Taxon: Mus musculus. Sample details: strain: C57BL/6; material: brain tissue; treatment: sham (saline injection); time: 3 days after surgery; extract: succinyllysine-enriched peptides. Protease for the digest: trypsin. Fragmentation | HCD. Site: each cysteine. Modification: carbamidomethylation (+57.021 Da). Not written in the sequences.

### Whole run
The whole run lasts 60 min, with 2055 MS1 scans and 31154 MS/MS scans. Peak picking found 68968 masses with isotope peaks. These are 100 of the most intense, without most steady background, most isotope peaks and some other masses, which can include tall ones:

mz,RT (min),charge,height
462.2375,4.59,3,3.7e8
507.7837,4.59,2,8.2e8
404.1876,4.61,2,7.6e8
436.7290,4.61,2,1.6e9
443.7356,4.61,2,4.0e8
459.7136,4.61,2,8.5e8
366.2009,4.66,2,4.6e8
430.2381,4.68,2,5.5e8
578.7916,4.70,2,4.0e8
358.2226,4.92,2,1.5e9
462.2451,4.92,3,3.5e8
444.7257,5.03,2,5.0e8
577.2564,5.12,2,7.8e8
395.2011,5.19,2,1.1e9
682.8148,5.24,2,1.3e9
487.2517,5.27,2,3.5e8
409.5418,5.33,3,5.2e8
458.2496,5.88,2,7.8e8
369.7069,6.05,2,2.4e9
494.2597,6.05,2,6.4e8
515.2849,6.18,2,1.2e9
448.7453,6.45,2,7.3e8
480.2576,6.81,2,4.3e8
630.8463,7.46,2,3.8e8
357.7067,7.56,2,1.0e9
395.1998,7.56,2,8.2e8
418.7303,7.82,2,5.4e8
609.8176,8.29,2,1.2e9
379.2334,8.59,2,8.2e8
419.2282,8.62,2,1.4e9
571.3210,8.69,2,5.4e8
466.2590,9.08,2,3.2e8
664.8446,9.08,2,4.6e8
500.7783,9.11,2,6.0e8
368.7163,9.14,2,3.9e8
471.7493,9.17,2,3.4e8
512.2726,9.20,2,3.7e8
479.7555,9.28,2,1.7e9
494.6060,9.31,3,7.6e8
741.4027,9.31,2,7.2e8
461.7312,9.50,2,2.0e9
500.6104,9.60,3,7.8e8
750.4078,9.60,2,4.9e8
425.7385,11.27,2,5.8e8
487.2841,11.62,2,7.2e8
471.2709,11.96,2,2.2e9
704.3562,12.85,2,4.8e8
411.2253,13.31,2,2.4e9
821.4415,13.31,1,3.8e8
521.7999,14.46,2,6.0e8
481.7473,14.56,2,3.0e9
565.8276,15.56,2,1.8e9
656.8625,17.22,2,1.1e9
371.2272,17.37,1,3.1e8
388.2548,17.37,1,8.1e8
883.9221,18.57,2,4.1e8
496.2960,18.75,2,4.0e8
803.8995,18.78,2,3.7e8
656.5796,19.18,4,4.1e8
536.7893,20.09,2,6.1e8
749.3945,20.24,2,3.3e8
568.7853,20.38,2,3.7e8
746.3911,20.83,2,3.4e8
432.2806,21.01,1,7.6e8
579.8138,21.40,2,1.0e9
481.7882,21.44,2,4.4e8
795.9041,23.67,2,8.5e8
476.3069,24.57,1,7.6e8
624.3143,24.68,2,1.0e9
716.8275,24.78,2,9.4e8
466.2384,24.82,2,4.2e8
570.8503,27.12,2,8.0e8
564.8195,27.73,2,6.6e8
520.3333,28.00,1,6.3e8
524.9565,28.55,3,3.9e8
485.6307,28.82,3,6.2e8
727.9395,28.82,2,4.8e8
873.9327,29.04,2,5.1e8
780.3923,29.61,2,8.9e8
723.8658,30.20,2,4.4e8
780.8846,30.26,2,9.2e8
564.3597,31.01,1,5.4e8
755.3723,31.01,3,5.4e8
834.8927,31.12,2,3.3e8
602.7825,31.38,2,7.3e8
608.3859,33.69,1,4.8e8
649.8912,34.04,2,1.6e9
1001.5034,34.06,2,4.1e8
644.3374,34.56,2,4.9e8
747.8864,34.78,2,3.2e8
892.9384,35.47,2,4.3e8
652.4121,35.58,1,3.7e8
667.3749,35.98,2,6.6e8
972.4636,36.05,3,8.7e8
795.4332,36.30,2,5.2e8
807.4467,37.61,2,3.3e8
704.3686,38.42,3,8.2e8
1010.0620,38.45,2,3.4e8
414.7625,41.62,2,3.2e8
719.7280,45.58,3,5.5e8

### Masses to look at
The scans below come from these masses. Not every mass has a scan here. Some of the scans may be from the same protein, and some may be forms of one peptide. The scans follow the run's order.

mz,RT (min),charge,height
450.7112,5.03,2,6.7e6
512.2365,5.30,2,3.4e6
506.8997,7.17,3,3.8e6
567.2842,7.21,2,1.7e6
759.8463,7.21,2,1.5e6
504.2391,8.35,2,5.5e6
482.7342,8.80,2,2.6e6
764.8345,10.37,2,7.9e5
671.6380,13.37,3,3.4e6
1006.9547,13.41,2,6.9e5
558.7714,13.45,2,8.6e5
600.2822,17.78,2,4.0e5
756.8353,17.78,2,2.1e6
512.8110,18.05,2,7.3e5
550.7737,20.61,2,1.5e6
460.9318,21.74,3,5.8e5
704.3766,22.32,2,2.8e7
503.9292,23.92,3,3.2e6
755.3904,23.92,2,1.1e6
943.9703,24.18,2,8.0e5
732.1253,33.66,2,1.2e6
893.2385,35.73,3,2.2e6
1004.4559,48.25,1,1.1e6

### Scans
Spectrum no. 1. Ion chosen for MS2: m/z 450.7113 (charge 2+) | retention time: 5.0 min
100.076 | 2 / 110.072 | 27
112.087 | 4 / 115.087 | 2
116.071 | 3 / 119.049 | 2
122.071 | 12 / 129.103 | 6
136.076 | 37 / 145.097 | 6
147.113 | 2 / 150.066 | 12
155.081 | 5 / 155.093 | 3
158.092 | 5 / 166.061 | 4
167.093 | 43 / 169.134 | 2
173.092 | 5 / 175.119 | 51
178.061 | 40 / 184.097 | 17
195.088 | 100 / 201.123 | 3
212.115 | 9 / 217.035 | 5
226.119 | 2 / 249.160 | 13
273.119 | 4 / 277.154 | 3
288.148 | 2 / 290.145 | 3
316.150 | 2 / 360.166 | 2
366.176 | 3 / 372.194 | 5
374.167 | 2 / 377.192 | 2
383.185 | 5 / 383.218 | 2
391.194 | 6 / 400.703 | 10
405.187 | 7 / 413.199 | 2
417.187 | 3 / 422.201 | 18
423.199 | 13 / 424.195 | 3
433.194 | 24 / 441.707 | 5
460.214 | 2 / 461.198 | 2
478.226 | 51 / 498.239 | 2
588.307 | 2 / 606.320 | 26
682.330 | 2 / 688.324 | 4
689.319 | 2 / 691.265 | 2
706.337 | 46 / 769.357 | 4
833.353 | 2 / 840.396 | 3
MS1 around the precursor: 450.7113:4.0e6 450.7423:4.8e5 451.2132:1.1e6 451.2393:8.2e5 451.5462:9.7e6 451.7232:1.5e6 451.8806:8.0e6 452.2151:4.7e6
Peptide call: K[Succinyl]HGSTDR [toss-up, 40%]; else something unlisted [toss-up, 60%]
Annotated peaks: imm. H at 110.072, imm. R-NH3 at 112.087, y1-NH3 at 158.092, y1 at 175.119, a1 at 201.123, y2-NH3 at 273.119, y2 at 290.145, b2 at 366.176, y3-NH3 at 374.167, y3 at 391.194, b3-H2O at 405.187, b3 at 423.199, precursor-H2O^2 at 441.707, y4-H2O at 460.214, y4-NH3 at 461.198, y4 at 478.226

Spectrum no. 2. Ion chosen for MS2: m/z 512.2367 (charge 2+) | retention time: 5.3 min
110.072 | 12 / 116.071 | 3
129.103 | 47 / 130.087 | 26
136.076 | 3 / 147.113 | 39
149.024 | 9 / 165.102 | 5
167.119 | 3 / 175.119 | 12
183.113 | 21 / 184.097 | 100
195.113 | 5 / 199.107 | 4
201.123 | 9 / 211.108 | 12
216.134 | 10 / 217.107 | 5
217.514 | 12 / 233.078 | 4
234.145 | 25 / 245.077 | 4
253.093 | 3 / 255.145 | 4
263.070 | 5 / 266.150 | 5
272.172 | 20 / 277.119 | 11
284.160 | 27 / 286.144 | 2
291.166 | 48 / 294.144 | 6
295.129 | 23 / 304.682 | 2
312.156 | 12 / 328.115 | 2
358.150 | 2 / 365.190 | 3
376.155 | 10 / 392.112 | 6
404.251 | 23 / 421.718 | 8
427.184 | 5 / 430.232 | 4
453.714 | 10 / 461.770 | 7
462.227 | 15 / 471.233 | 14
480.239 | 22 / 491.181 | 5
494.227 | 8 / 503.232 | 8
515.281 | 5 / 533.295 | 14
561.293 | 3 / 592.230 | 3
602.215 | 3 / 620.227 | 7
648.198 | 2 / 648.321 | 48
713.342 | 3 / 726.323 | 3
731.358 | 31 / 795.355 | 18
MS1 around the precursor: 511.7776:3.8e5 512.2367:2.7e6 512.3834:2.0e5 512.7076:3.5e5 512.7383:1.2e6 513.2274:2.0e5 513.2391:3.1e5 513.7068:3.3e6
Peptide call: K[Succinyl]M[Oxidation]DELGSK [near certain, 99%]
Annotated peaks: y1-H2O at 129.103, y1-NH3 at 130.087, y1 at 147.113, a1 at 201.123, y2-H2O at 216.134, y2 at 234.145, y3 at 291.166, b2-CH4SO at 312.156, b5-H2O^2 at 358.150, b2 at 376.155, internal M[Oxidation]DE at 392.112, y4 at 404.251, b3-CH4SO at 427.184, precursor-CH4SO^2 at 480.239, b3 at 491.181, precursor-H2O^2 at 503.232, y5-H2O at 515.281, y5 at 533.295, a4 at 592.230, b4-H2O at 602.215, b4 at 620.227, y6 at 648.321, y7-CH4SO at 731.358, y7 at 795.355

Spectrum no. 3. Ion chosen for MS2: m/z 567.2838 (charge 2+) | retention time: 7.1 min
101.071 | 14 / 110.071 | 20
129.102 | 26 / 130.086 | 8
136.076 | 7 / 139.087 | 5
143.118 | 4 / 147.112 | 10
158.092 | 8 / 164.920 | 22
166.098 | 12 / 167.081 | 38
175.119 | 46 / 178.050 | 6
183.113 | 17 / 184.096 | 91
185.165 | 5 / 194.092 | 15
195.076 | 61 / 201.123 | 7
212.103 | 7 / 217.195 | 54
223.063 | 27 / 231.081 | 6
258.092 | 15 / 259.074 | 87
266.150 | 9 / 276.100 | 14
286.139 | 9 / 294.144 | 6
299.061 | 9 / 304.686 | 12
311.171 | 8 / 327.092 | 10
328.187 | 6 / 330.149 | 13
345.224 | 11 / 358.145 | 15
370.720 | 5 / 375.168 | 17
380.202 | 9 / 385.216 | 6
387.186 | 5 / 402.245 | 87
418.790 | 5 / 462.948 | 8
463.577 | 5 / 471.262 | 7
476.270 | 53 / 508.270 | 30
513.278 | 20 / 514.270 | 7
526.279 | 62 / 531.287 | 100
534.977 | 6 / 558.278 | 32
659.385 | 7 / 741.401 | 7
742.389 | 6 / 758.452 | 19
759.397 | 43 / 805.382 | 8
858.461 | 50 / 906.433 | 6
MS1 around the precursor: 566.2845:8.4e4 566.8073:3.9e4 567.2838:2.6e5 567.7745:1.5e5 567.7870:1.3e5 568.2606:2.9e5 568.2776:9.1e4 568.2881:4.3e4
Peptide call: QM[Oxidation]VK[Succinyl]EGGIR [near certain, 99%]
Annotated peaks: a1 at 101.071, y1-NH3 at 158.092, y1 at 175.119, b2-CH4SO at 212.103, b2-H2O at 258.092, b2-NH3 at 259.074, y5^2 at 266.150, b2 at 276.100, b3-CH4SO at 311.171, internal VK[Succinyl] at 328.187, y3 at 345.224, b3-NH3 at 358.145, b3 at 375.168, y6^2 at 380.202, y4-NH3 at 385.216, y4 at 402.245, y5-H2O at 513.278, y5 at 531.287, precursor-H2O^2 at 558.278, y6 at 759.397, y7 at 858.461

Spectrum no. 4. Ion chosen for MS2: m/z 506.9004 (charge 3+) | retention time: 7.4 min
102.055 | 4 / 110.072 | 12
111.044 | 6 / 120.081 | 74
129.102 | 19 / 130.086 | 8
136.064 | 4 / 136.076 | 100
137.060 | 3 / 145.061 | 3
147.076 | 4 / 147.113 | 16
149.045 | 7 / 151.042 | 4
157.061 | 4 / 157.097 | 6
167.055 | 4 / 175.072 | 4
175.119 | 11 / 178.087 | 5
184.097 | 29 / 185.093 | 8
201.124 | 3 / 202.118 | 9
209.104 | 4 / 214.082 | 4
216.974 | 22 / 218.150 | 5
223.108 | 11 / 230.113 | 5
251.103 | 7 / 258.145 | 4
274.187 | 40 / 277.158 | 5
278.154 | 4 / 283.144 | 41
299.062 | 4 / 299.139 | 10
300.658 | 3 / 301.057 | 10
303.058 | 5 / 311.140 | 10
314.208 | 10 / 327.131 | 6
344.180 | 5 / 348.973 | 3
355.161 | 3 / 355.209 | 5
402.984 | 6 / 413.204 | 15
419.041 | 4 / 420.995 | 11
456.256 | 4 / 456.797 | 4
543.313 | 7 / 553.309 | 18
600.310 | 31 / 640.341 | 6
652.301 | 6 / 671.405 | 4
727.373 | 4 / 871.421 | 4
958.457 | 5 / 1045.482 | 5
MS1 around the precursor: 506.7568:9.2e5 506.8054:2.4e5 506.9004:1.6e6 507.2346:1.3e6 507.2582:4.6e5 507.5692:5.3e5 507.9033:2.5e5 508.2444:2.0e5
Peptide call: FYYSSGSSSPTHAK [near certain, 99%]
Annotated peaks: imm. H at 110.072, imm. F at 120.081, y1-H2O at 129.102, y1-NH3 at 130.086, imm. Y at 136.076, internal SG at 145.061, internal SS-CO at 147.076, y1 at 147.113, internal SS-H2O at 157.061, internal SP-CO at 157.097, internal SS at 175.072, internal SP at 185.093, y2-NH3 at 201.124, internal HA at 209.104, y2 at 218.150, internal YS-CO at 223.108, internal YS at 251.103, y5^2 at 277.158, a2 at 283.144, internal YY-CO at 299.139, b2 at 311.140, internal YY at 327.131, y3 at 355.209, y4 at 456.256, y5 at 553.309, y6 at 640.341, y7 at 727.373, y9 at 871.421, y10 at 958.457, y11 at 1045.482

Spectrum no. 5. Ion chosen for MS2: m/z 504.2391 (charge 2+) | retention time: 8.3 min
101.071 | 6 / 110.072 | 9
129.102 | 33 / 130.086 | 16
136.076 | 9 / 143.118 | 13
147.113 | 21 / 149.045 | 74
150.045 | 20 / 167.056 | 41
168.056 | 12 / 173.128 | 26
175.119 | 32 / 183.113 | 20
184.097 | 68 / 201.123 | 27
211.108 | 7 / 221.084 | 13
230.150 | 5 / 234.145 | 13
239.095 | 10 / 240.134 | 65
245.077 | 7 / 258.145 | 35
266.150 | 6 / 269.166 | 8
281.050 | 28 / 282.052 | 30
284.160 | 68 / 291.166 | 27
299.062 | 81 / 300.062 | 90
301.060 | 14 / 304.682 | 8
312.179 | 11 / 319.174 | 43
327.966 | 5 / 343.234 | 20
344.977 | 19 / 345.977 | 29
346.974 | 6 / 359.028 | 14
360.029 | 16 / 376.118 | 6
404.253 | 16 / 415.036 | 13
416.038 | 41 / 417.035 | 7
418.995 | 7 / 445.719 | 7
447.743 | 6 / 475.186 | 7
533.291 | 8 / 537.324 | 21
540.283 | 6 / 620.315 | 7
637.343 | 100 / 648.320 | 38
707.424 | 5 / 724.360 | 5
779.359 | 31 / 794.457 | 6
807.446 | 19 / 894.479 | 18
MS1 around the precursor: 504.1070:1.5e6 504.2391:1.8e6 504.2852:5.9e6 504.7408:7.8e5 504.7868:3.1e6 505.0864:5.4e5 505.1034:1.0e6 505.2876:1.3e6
Compared with scan 2, the neutral mass is about 16.00 Da lighter. Shared peaks include scan 2's y1, y2, y3, y4, y5 and y6. Moved by the same mass: that scan's b3 to 475.186, y7 to 779.359.
Peptide call: K[Succinyl]MDELGSK [near certain, 99%]
Annotated peaks: y1-H2O at 129.102, y1-NH3 at 130.086, y1 at 147.113, a1 at 201.123, y2 at 234.145, y5-H2O^2 at 258.145, y3 at 291.166, y4 at 404.253, b3 at 475.186, y5 at 533.291, y6 at 648.320, y7 at 779.359

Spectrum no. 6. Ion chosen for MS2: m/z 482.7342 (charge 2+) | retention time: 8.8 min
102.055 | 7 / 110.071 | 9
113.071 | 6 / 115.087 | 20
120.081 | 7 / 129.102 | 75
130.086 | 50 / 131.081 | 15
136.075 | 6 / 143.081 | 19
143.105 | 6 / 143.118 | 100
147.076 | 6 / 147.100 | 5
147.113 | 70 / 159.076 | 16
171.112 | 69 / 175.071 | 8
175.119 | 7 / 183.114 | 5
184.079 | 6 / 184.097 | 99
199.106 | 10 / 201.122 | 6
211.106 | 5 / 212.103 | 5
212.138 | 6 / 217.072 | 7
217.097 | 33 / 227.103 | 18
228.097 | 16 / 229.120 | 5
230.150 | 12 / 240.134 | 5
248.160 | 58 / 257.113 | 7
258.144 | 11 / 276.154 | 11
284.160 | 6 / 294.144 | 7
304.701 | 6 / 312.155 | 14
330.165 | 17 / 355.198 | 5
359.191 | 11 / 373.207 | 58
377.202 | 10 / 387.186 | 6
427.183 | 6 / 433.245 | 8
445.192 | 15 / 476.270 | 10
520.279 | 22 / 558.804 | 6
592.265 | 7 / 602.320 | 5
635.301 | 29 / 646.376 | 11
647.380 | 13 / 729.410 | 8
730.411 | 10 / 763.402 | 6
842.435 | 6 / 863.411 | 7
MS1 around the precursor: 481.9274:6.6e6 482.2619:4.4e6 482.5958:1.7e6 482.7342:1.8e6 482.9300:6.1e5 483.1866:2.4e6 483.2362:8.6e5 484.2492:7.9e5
Peptide call: TK[Succinyl]DFPEK [near certain, 99%]
Annotated peaks: imm. E at 102.055, imm. F at 120.081, y1-H2O at 129.102, y1-NH3 at 130.086, y1 at 147.113, y2-H2O at 258.144, y2 at 276.154, b2-H2O at 312.155, b2 at 330.165, y3-H2O at 355.198, y3 at 373.207, b3-H2O at 427.183, b3 at 445.192, y4 at 520.279, b4 at 592.265, y5 at 635.301, y6 at 863.411

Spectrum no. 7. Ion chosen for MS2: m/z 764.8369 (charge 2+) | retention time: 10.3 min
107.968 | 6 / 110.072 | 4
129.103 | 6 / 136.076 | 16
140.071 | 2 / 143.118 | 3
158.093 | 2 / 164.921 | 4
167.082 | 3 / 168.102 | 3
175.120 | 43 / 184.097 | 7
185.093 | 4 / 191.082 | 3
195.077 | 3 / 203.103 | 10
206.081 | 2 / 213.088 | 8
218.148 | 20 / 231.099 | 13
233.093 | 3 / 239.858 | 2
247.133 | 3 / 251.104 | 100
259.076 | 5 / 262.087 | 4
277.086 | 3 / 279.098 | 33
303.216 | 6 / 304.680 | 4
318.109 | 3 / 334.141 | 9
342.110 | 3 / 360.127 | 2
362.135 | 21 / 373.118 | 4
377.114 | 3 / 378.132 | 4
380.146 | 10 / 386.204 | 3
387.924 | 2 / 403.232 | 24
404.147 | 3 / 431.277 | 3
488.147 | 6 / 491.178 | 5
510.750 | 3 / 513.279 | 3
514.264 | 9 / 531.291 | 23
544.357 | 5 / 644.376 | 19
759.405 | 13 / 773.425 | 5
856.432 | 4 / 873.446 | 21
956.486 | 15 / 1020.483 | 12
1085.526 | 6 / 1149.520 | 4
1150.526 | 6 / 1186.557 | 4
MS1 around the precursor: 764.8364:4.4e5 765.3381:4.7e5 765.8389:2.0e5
Peptide call: DYTEM[Oxidation]NDLQK[Succinyl]R [very likely, 90%]
Annotated peaks: imm. Y at 136.076, y1-NH3 at 158.093, y1 at 175.120, internal TE-CO at 203.103, internal TE-H2O at 213.088, internal TE at 231.099, a2 at 251.104, internal EM[Oxidation]-H2O at 259.076, internal M[Oxidation]N at 262.087, internal EM[Oxidation] at 277.086, b2 at 279.098, b3-H2O at 362.135, internal M[Oxidation]ND at 377.114, internal TEM[Oxidation] at 378.132, b3 at 380.146, y2-NH3 at 386.204, y2 at 403.232, b4-H2O at 491.178, y7^2 at 510.750, y3-H2O at 513.279, y3-NH3 at 514.264, y3 at 531.291, y4 at 644.376, y5 at 759.405, y6 at 873.446, y7-CH4SO at 956.486, y7 at 1020.483, y8-CH4SO at 1085.526, y8 at 1149.520

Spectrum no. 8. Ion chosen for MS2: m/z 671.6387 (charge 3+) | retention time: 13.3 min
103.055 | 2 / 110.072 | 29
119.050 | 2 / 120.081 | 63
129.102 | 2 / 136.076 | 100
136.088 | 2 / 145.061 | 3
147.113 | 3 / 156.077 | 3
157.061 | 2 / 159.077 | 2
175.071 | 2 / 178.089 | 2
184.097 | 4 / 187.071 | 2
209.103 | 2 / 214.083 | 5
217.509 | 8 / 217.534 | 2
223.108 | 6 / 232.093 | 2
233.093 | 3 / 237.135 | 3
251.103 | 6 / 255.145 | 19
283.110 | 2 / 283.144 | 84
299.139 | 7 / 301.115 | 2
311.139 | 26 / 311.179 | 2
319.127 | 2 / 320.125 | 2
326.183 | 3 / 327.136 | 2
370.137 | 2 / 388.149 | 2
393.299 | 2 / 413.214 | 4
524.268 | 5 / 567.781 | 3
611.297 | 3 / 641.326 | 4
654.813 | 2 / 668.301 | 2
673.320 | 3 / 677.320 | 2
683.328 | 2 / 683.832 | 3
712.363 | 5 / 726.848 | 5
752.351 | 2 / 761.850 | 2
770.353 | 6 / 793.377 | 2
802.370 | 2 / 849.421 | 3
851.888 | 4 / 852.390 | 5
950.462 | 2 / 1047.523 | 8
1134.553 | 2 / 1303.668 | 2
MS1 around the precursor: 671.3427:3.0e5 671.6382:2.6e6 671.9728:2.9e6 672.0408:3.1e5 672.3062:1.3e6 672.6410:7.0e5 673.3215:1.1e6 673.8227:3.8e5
Against scan 4, the neutral mass is about 494.21 Da heavier. The peaks in common include that scan's b2. Moved by the same mass: scan 4's y1 to 641.326 (y5 here), y2 to 712.363 (y6 here), y3 to 849.421 (y7 here), y4 to 950.462 (y8 here), y5 to 1047.523 (y9 here).
Peptide call: FYYSSGSSSPTHAK[Succinyl]SAHV [near certain, 99%]
Annotated peaks: imm. H at 110.072, imm. F at 120.081, imm. Y at 136.076, internal SG at 145.061, internal SS-H2O at 157.061, internal SA at 159.077, internal SS at 175.071, internal HA at 209.103, internal SSG-H2O at 214.083, internal YS-CO at 223.108, internal SSG at 232.093, internal YS-H2O at 233.093, y2-H2O at 237.135, internal YS at 251.103, y2 at 255.145, a2 at 283.144, internal YY-CO at 299.139, b2 at 311.139, internal SSGS at 319.127, y3 at 326.183, internal YY at 327.136, y4 at 413.214, y9^2 at 524.268, y10^2 at 567.781, y11^2 at 611.297, y5 at 641.326, y12^2 at 654.813, y13^2 at 683.328, y13^2 iso1 at 683.832, y6 at 712.363, y15-NH3^2 at 761.850, y15^2 at 770.353, y7 at 849.421, y16^2 at 851.888, y16^2 iso1 at 852.390, y8 at 950.462, y9 at 1047.523, y10 at 1134.553

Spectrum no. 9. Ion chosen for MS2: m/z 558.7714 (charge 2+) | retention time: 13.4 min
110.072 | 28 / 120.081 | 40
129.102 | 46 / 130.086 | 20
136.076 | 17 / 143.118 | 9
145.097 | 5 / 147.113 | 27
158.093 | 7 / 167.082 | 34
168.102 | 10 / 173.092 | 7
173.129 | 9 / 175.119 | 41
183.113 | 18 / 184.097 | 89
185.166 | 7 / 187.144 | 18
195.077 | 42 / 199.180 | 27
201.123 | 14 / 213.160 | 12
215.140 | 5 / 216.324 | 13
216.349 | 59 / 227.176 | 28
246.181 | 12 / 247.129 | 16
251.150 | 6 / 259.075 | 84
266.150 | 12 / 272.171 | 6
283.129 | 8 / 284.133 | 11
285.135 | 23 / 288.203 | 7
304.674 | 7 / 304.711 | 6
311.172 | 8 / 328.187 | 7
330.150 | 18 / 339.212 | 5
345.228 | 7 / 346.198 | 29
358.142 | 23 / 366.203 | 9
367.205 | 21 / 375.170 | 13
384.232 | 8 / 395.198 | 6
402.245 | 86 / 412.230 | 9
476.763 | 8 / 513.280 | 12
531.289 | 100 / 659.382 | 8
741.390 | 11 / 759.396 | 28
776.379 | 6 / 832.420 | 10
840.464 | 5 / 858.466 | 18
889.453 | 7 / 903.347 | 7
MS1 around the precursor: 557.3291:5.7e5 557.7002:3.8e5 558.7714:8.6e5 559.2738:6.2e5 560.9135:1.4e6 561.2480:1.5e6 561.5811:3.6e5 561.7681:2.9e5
Relative to scan 3, this peptide measures about 17.02 Da lighter. Recurring here: that scan's y1, y3, y4, y5, y5^2, y6 and y7. Shifted by that mass: that scan's b2 to 259.075, b3 to 358.142.
Peptide call: [Gln->pyro-Glu]-QM[Oxidation]VK[Succinyl]EGGIR [near certain, 99%]
Annotated peaks: y1-NH3 at 158.093, y1 at 175.119, b2-CH4SO at 195.077, b2 at 259.075, y5^2 at 266.150, y2 at 288.203, a3 at 330.150, y3 at 345.228, b3 at 358.142, y4-H2O at 384.232, y4 at 402.245, y5-H2O at 513.280, y5 at 531.289, y6-H2O at 741.390, y6 at 759.396, y7-H2O at 840.464, y7 at 858.466

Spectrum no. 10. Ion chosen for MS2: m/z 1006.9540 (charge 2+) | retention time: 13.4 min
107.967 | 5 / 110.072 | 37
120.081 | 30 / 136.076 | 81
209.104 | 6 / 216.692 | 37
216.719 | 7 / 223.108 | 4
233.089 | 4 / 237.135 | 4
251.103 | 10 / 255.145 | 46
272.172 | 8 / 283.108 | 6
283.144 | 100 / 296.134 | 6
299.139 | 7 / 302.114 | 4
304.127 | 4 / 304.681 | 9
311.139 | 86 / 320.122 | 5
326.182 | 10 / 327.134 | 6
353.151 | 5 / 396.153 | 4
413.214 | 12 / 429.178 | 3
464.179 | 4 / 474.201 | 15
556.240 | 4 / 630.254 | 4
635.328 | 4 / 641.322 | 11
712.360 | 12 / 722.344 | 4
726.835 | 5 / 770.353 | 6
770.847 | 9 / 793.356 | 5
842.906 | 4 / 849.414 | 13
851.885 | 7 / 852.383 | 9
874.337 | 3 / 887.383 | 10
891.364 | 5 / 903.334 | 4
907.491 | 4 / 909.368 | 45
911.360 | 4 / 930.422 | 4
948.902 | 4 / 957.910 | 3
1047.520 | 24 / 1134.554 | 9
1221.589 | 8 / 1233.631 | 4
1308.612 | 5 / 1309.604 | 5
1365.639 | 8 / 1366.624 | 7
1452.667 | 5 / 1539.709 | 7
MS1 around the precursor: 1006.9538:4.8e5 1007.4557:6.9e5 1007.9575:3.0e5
Same neutral mass as scan 8, in a different charge state and at about the same time. The peaks in common include that scan's y4, y5, y6, y7, y9, y10, y15^2 and y16^2.
Peptide call: FYYSSGSSSPTHAK[Succinyl]SAHV [near certain, 99%]
Annotated peaks: imm. H at 110.072, imm. F at 120.081, imm. Y at 136.076, internal HA at 209.104, internal YS-CO at 223.108, y2-H2O at 237.135, internal YS at 251.103, y2 at 255.145, a2 at 283.144, internal SAH at 296.134, internal YY-CO at 299.139, b2 at 311.139, y3 at 326.182, internal YY at 327.134, y4 at 413.214, b3 at 474.201, b5-H2O at 630.254, y5 at 641.322, y6 at 712.360, internal PTHAK[Succinyl]S at 722.344, y14^2 at 726.835, y15^2 at 770.353, y7 at 849.414, y16^2 at 851.885, y16^2 iso1 at 852.383, y9 at 1047.520, y10 at 1134.554, y11 at 1221.589, y12 at 1308.612, y13 at 1365.639, y14 at 1452.667, y15 at 1539.709

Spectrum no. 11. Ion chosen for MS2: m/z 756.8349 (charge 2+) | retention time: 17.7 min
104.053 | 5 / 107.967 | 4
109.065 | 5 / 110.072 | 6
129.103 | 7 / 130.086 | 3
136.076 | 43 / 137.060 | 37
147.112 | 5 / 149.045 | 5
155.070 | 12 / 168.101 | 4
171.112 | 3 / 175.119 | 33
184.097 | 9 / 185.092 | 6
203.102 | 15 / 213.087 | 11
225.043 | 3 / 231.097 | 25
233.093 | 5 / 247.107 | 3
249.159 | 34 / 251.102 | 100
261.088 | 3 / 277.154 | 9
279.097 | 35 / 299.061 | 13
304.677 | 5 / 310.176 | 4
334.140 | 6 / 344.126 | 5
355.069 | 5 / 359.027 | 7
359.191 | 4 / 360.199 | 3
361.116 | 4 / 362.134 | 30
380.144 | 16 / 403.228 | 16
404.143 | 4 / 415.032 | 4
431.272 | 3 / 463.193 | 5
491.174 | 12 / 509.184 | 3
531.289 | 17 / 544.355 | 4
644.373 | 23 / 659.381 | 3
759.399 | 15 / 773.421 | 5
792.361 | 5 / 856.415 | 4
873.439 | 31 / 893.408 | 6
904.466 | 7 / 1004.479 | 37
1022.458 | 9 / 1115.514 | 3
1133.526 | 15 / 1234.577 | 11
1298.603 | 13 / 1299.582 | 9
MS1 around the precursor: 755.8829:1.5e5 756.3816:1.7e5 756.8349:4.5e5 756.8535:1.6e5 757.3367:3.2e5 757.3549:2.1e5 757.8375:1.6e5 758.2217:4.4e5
Against scan 7, this peptide measures about 16.00 Da lighter. Shared peaks include scan 7's b2, b3, y1, y2, y3, y4, y5 and y6. Moved by the same mass: scan 7's y7 to 1004.479, y8 to 1133.526.
Peptide call: DYTEMNDLQK[Succinyl]R [near certain, 99%]
Annotated peaks: imm. M at 104.053, imm. Y at 136.076, y1 at 175.119, internal TE-CO at 203.102, internal TE-H2O at 213.087, internal TE at 231.097, a2 at 251.102, b2-H2O at 261.088, b2 at 279.097, internal MND at 361.116, b3-H2O at 362.134, b3 at 380.144, y2 at 403.228, b4-H2O at 491.174, b4 at 509.184, y3 at 531.289, y4 at 644.373, y5 at 759.399, y6-NH3 at 856.415, y6 at 873.439, y7 at 1004.479, y8-H2O at 1115.514, y8 at 1133.526, y9 at 1234.577

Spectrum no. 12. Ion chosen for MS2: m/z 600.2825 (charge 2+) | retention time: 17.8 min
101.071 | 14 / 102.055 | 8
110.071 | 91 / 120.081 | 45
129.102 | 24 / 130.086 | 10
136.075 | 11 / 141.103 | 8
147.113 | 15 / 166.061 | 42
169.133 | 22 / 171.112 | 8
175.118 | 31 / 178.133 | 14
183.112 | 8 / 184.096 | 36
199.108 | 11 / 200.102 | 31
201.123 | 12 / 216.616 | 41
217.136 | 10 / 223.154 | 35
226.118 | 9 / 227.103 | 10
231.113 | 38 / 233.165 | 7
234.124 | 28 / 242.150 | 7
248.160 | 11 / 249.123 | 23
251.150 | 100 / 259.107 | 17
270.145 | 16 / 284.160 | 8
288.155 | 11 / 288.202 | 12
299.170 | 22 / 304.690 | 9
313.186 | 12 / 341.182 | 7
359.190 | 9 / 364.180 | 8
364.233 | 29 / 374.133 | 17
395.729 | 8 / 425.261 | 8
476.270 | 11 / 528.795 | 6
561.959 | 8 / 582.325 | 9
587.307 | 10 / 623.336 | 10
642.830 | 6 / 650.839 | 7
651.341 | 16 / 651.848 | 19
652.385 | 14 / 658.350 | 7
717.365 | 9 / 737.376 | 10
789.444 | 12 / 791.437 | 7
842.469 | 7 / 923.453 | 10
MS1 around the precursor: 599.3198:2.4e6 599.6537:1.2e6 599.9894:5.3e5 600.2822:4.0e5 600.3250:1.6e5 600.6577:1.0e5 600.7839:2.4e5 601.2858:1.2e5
Peptide call: EFDANFK[Succinyl]TK [very likely, 95%]
Annotated peaks: a1 at 102.055, imm. F at 120.081, y1-H2O at 129.102, y1-NH3 at 130.086, y1 at 147.113, y2 at 248.160, a2 at 249.123, b2-H2O at 259.107, b3-H2O at 374.133, y3 at 476.270, y4 at 623.336, y5 at 737.376, y7 at 923.453

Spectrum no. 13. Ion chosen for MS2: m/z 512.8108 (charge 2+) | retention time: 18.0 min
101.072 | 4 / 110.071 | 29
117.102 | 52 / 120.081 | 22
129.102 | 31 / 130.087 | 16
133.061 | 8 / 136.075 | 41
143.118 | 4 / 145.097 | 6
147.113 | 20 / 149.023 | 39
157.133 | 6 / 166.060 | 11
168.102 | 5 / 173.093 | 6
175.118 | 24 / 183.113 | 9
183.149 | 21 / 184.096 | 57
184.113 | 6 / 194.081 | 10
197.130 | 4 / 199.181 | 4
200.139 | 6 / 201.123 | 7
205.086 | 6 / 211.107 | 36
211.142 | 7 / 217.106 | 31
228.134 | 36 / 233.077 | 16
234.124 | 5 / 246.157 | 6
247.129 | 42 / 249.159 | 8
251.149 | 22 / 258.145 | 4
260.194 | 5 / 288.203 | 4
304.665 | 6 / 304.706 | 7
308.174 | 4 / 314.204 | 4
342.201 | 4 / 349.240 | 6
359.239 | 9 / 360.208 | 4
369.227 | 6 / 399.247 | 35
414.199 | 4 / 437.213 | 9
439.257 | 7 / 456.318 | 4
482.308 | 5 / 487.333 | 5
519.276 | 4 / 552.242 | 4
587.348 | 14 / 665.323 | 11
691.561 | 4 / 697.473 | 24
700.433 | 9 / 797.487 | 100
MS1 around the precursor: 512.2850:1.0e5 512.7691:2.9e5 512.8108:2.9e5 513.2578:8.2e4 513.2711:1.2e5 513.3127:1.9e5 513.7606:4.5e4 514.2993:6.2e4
Peptide call: VQPIK[Succinyl]LAR [near certain, 99%]
Annotated peaks: imm. Q at 101.072, y1 at 175.118, a2 at 200.139, b2-NH3 at 211.107, b2 at 228.134, y2 at 246.157, y3 at 359.239, y6^2 at 399.247, internal PIK[Succinyl] at 439.257, y4 at 587.348, y5 at 700.433, y6 at 797.487

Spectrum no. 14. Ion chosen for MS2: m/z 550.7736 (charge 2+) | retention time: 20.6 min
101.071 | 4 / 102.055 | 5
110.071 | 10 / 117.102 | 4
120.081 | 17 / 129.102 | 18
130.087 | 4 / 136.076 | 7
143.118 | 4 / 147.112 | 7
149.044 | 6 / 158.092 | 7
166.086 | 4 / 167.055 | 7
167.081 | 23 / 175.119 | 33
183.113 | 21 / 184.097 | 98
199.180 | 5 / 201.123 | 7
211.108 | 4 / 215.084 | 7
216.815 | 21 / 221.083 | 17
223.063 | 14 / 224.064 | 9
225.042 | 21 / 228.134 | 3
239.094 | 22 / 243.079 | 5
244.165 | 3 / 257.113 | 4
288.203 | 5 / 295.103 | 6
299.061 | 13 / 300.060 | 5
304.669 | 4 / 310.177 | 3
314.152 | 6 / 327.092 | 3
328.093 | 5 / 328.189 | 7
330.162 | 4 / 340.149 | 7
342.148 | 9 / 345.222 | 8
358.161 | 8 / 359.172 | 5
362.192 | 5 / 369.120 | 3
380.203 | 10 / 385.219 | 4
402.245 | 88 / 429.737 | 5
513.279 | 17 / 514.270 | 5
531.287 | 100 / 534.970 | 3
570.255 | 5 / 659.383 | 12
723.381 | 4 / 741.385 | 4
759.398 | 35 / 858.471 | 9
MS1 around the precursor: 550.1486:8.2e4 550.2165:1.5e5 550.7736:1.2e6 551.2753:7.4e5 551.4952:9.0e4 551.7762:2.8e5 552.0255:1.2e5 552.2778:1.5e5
Compared with scan 9, this peptide measures about 16.00 Da lighter. Shared peaks include scan 9's y1, y2, y3, y4, y5, y6 and y7. Moved by the same mass: scan 9's b2 to 243.079, b3 to 342.148.
Peptide call: [Gln->pyro-Glu]-QMVK[Succinyl]EGGIR [near certain, 99%]
Annotated peaks: imm. Q at 101.071, imm. E at 102.055, y1-NH3 at 158.092, y1 at 175.119, a2 at 215.084, internal GGI at 228.134, b2 at 243.079, y2 at 288.203, a3 at 314.152, internal VK[Succinyl] at 328.189, internal K[Succinyl]E-H2O at 340.149, b3 at 342.148, y3 at 345.222, internal K[Succinyl]E at 358.161, y6^2 at 380.203, y4-NH3 at 385.219, y4 at 402.245, y7^2 at 429.737, y5-H2O at 513.279, y5 at 531.287, b4 at 570.255, y6-H2O at 741.385, y6 at 759.398, y7 at 858.471

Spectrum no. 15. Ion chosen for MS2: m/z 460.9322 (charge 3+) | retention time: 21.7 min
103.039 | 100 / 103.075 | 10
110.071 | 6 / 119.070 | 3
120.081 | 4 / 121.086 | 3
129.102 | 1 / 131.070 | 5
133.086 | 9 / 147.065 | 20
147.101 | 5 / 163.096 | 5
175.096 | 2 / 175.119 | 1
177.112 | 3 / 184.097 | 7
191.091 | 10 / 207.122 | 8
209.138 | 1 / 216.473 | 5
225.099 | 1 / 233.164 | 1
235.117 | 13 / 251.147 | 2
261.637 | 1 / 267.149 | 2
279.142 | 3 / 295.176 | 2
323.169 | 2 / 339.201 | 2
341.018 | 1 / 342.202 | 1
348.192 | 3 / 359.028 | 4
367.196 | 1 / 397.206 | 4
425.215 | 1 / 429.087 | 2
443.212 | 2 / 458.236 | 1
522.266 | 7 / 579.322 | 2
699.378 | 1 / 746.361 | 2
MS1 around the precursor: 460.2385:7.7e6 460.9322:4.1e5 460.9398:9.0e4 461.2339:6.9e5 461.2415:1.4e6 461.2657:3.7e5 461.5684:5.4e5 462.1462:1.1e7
Peptide call: LK[Succinyl]GAVLAAVSSHK [toss-up, 45%]; else something unlisted [toss-up, 55%]
Annotated peaks: imm. H at 110.071, y1-H2O at 129.102, y2-NH3 at 267.149, b2 at 342.202, y4 at 458.236, y7 at 699.378

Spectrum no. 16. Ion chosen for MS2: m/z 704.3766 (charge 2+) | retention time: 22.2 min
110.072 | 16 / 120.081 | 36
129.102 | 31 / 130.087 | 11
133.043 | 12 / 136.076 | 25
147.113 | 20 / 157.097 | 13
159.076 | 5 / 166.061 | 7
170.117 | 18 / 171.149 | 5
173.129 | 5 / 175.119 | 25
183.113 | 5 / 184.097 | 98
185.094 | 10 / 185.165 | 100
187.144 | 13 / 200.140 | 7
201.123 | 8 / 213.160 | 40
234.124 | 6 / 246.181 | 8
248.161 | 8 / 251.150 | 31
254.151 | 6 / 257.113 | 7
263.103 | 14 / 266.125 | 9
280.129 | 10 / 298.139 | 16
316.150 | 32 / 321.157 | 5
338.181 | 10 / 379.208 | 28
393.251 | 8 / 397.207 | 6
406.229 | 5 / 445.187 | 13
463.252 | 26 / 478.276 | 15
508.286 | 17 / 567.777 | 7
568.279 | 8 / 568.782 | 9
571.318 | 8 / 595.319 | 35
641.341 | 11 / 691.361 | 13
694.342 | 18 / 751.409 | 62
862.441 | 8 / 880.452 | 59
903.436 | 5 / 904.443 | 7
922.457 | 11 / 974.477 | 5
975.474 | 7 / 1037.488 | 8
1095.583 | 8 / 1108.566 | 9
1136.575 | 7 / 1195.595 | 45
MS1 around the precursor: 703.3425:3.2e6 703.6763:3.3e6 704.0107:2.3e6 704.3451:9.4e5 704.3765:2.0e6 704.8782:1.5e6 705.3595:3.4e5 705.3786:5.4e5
Peptide call: IVSK[Succinyl]EGVSGLYR [near certain, 99%]
Annotated peaks: imm. Y at 136.076, y1 at 175.119, a2 at 185.165, b2 at 213.160, y2-NH3 at 321.157, y2 at 338.181, y4 at 508.286, y5 at 595.319, y7 at 751.409, y8-H2O at 862.441, y8 at 880.452, y9 at 1108.566, y10 at 1195.595

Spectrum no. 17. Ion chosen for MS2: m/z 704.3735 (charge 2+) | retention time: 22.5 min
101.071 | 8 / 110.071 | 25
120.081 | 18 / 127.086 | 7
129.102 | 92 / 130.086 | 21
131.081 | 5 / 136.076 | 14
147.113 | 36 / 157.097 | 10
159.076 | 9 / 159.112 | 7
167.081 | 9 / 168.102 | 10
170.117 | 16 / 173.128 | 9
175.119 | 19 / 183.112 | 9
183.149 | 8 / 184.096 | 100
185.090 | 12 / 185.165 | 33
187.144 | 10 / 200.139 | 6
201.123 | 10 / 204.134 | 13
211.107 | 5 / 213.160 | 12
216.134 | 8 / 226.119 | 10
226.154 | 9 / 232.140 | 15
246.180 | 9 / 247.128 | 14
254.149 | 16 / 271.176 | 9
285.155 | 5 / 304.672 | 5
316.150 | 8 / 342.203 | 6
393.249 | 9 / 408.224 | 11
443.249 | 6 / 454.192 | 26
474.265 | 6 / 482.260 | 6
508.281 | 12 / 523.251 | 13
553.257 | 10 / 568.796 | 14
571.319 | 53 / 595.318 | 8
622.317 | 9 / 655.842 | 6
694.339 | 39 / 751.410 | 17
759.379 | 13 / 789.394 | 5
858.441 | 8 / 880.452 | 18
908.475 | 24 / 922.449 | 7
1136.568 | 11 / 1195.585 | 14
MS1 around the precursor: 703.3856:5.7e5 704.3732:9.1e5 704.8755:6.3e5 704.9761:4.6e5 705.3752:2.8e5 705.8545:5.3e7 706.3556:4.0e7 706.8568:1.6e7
The same precursor as scan 16 and at about the same time. Shared peaks include scan 16's b2, y1, y4, y5, y7, y8 and y10.
Peptide call: IVSK[Succinyl]EGVSGLYR [very likely, 90%]
Annotated peaks: imm. Y at 136.076, y1 at 175.119, a2 at 185.165, b2 at 213.160, y4 at 508.281, y5 at 595.318, y7 at 751.410, y8 at 880.452, y10 at 1195.585

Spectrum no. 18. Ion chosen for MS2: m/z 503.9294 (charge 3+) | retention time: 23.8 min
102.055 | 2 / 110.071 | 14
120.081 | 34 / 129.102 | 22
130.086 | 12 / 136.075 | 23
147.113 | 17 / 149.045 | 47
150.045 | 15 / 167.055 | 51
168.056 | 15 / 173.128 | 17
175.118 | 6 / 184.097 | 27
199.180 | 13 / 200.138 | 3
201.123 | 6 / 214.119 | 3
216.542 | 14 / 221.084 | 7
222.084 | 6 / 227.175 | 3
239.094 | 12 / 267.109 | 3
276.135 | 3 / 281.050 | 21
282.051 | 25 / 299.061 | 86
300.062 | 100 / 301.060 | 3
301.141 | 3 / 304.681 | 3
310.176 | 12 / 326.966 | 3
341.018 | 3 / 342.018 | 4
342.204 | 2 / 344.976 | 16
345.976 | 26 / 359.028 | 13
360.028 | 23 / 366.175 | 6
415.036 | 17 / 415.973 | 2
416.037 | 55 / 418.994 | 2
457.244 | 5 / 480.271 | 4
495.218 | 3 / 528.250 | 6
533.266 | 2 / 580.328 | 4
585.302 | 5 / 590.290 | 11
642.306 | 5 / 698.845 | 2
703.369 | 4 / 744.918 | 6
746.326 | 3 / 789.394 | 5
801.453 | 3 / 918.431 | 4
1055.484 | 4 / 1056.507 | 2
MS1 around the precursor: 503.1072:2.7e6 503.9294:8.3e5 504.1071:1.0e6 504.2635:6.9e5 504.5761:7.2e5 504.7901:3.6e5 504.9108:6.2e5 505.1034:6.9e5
Peptide call: ILK[Succinyl]HEGFGAFYK [near certain, 99%]
Annotated peaks: imm. E at 102.055, imm. H at 110.071, imm. F at 120.081, y1-H2O at 129.102, y1-NH3 at 130.086, imm. Y at 136.075, y1 at 147.113, a2 at 199.180, b2 at 227.175, y2 at 310.176, y3 at 457.244, y9^2 at 528.250, y5 at 585.302, y10^2 at 642.306, y11^2 at 698.845, y7 at 789.394, y8 at 918.431, y9 at 1055.484

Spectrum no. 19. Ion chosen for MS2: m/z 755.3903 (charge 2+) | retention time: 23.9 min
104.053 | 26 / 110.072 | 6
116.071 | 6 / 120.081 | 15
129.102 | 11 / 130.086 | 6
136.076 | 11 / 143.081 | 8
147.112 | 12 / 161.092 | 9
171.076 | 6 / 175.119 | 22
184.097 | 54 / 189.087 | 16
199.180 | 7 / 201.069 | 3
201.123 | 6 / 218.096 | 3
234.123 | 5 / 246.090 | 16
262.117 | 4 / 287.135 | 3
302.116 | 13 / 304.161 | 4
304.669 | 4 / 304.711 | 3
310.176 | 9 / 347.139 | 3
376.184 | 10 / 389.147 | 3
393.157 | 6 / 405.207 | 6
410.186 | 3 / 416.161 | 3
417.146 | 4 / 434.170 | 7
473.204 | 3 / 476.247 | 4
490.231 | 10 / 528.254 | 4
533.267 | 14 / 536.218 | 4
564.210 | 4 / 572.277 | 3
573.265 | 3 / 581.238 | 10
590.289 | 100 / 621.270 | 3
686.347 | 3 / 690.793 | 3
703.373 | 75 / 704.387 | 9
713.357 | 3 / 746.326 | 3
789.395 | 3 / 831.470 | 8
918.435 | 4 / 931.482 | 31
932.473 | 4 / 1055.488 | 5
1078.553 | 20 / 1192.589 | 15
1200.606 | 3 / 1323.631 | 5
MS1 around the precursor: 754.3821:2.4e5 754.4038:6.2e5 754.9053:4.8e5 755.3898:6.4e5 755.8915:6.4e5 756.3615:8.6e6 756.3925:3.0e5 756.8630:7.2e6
The same neutral mass as scan 18, in a different charge state and at about the same time. Shared peaks include scan 18's y1, y2, y7, y8, y9 and y9^2.
Peptide call: ILK[Succinyl]HEGFGAFYK [very likely, 90%]
Annotated peaks: imm. H at 110.072, imm. F at 120.081, y1-H2O at 129.102, y1-NH3 at 130.086, imm. Y at 136.076, y1 at 147.112, a2 at 199.180, internal GFG at 262.117, y2 at 310.176, y9^2 at 528.254, b5-H2O at 703.373, y7 at 789.395, y8 at 918.435, y9 at 1055.488, b10 at 1200.606

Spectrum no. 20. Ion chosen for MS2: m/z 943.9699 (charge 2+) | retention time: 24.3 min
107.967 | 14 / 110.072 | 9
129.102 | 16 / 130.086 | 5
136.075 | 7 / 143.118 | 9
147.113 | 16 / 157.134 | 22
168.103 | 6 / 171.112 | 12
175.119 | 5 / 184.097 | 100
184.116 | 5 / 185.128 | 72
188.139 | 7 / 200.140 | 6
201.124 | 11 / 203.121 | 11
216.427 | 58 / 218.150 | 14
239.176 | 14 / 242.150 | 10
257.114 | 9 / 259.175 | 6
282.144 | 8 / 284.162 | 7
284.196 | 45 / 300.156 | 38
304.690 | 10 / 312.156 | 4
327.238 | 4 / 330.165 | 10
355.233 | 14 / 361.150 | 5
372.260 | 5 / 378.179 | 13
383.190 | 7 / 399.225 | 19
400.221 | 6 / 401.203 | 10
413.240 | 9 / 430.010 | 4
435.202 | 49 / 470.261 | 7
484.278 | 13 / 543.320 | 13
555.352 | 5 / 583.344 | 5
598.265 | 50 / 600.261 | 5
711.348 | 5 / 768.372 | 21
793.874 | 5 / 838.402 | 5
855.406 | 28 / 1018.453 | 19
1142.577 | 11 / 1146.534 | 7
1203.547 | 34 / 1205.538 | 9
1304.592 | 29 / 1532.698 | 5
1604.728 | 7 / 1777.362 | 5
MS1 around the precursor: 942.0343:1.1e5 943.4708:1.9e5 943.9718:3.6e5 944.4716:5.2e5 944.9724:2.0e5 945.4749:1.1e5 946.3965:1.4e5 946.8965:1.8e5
Peptide call: LAVAK[Succinyl]TGQYSGIYGCAK [near certain, 99%]
Annotated peaks: y1-H2O at 129.102, y1-NH3 at 130.086, imm. Y at 136.075, internal AV-CO at 143.118, y1 at 147.113, a2 at 157.134, internal AV at 171.112, b2 at 185.128, y2-H2O at 200.140, y2-NH3 at 201.124, y2 at 218.150, internal AVA at 242.150, b3 at 284.196, internal AK[Succinyl] at 300.156, internal K[Succinyl]T-H2O at 312.156, a4 at 327.238, internal K[Succinyl]T at 330.165, b4 at 355.233, y3-NH3 at 361.150, y3 at 378.179, internal AK[Succinyl]T-H2O at 383.190, internal VAK[Succinyl] at 399.225, internal AK[Succinyl]T at 401.203, y4 at 435.202, internal AVAK[Succinyl] at 470.261, a5 at 555.352, b5 at 583.344, y5 at 598.265, y6 at 711.348, y7 at 768.372, y8 at 855.406, y10 at 1146.534, y11 at 1203.547, y12 at 1304.592, y13 at 1532.698

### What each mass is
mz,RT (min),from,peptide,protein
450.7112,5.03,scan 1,K[Succinyl]HGSTDR (only a guess),-
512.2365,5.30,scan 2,K[Succinyl]M[Oxidation]DELGSK,Cldn11
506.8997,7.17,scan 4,FYYSSGSSSPTHAK,Cldn11
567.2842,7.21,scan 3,QM[Oxidation]VK[Succinyl]EGGIR,Slc25a24
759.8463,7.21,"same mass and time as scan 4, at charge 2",FYYSSGSSSPTHAK,Cldn11
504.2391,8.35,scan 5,K[Succinyl]MDELGSK,Cldn11
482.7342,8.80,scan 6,TK[Succinyl]DFPEK,Mrpl45
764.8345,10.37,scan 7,DYTEM[Oxidation]NDLQK[Succinyl]R,Gpx1
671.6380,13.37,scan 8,FYYSSGSSSPTHAK[Succinyl]SAHV,Cldn11
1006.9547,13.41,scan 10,FYYSSGSSSPTHAK[Succinyl]SAHV,Cldn11
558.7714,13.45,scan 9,[Gln->pyro-Glu]-QM[Oxidation]VK[Succinyl]EGGIR,Slc25a24
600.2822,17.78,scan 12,EFDANFK[Succinyl]TK,Mrpl45
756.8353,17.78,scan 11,DYTEMNDLQK[Succinyl]R,Gpx1
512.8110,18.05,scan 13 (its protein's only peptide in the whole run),VQPIK[Succinyl]LAR,Rps28 (rests on one peptide)
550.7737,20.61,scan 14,[Gln->pyro-Glu]-QMVK[Succinyl]EGGIR,Slc25a24
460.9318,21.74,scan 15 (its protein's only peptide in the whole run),LK[Succinyl]GAVLAAVSSHK (only a guess),"Cask, if the peptide is right (rests on one peptide)"
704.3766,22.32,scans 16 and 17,IVSK[Succinyl]EGVSGLYR,Slc25a24
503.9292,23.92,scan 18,ILK[Succinyl]HEGFGAFYK,Slc25a24
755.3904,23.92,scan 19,ILK[Succinyl]HEGFGAFYK,Slc25a24
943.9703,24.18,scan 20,LAVAK[Succinyl]TGQYSGIYGCAK,Slc25a24
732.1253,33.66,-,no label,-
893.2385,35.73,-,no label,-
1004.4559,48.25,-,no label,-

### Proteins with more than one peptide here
- Scans 2, 4, 5, 8 and 10: 3 peptides of Claudin-11 (Cldn11, Q60771). These scans cover residues 43-50 and 190-207 of its 207 residues.
- Scans 3, 9, 14, 16, 17, 18, 19 and 20: 4 peptides of Mitochondrial adenyl nucleotide antiporter SLC25A24 (Slc25a24, Q8BMD8). These scans cover residues 238-246, 314-330, 332-343 and 432-443 of its 475 residues.
- Scans 6 and 12: 2 peptides of Large ribosomal subunit protein mL45 (Mrpl45, Q9D0Q7). These scans cover residues 127-140 of its 306 residues.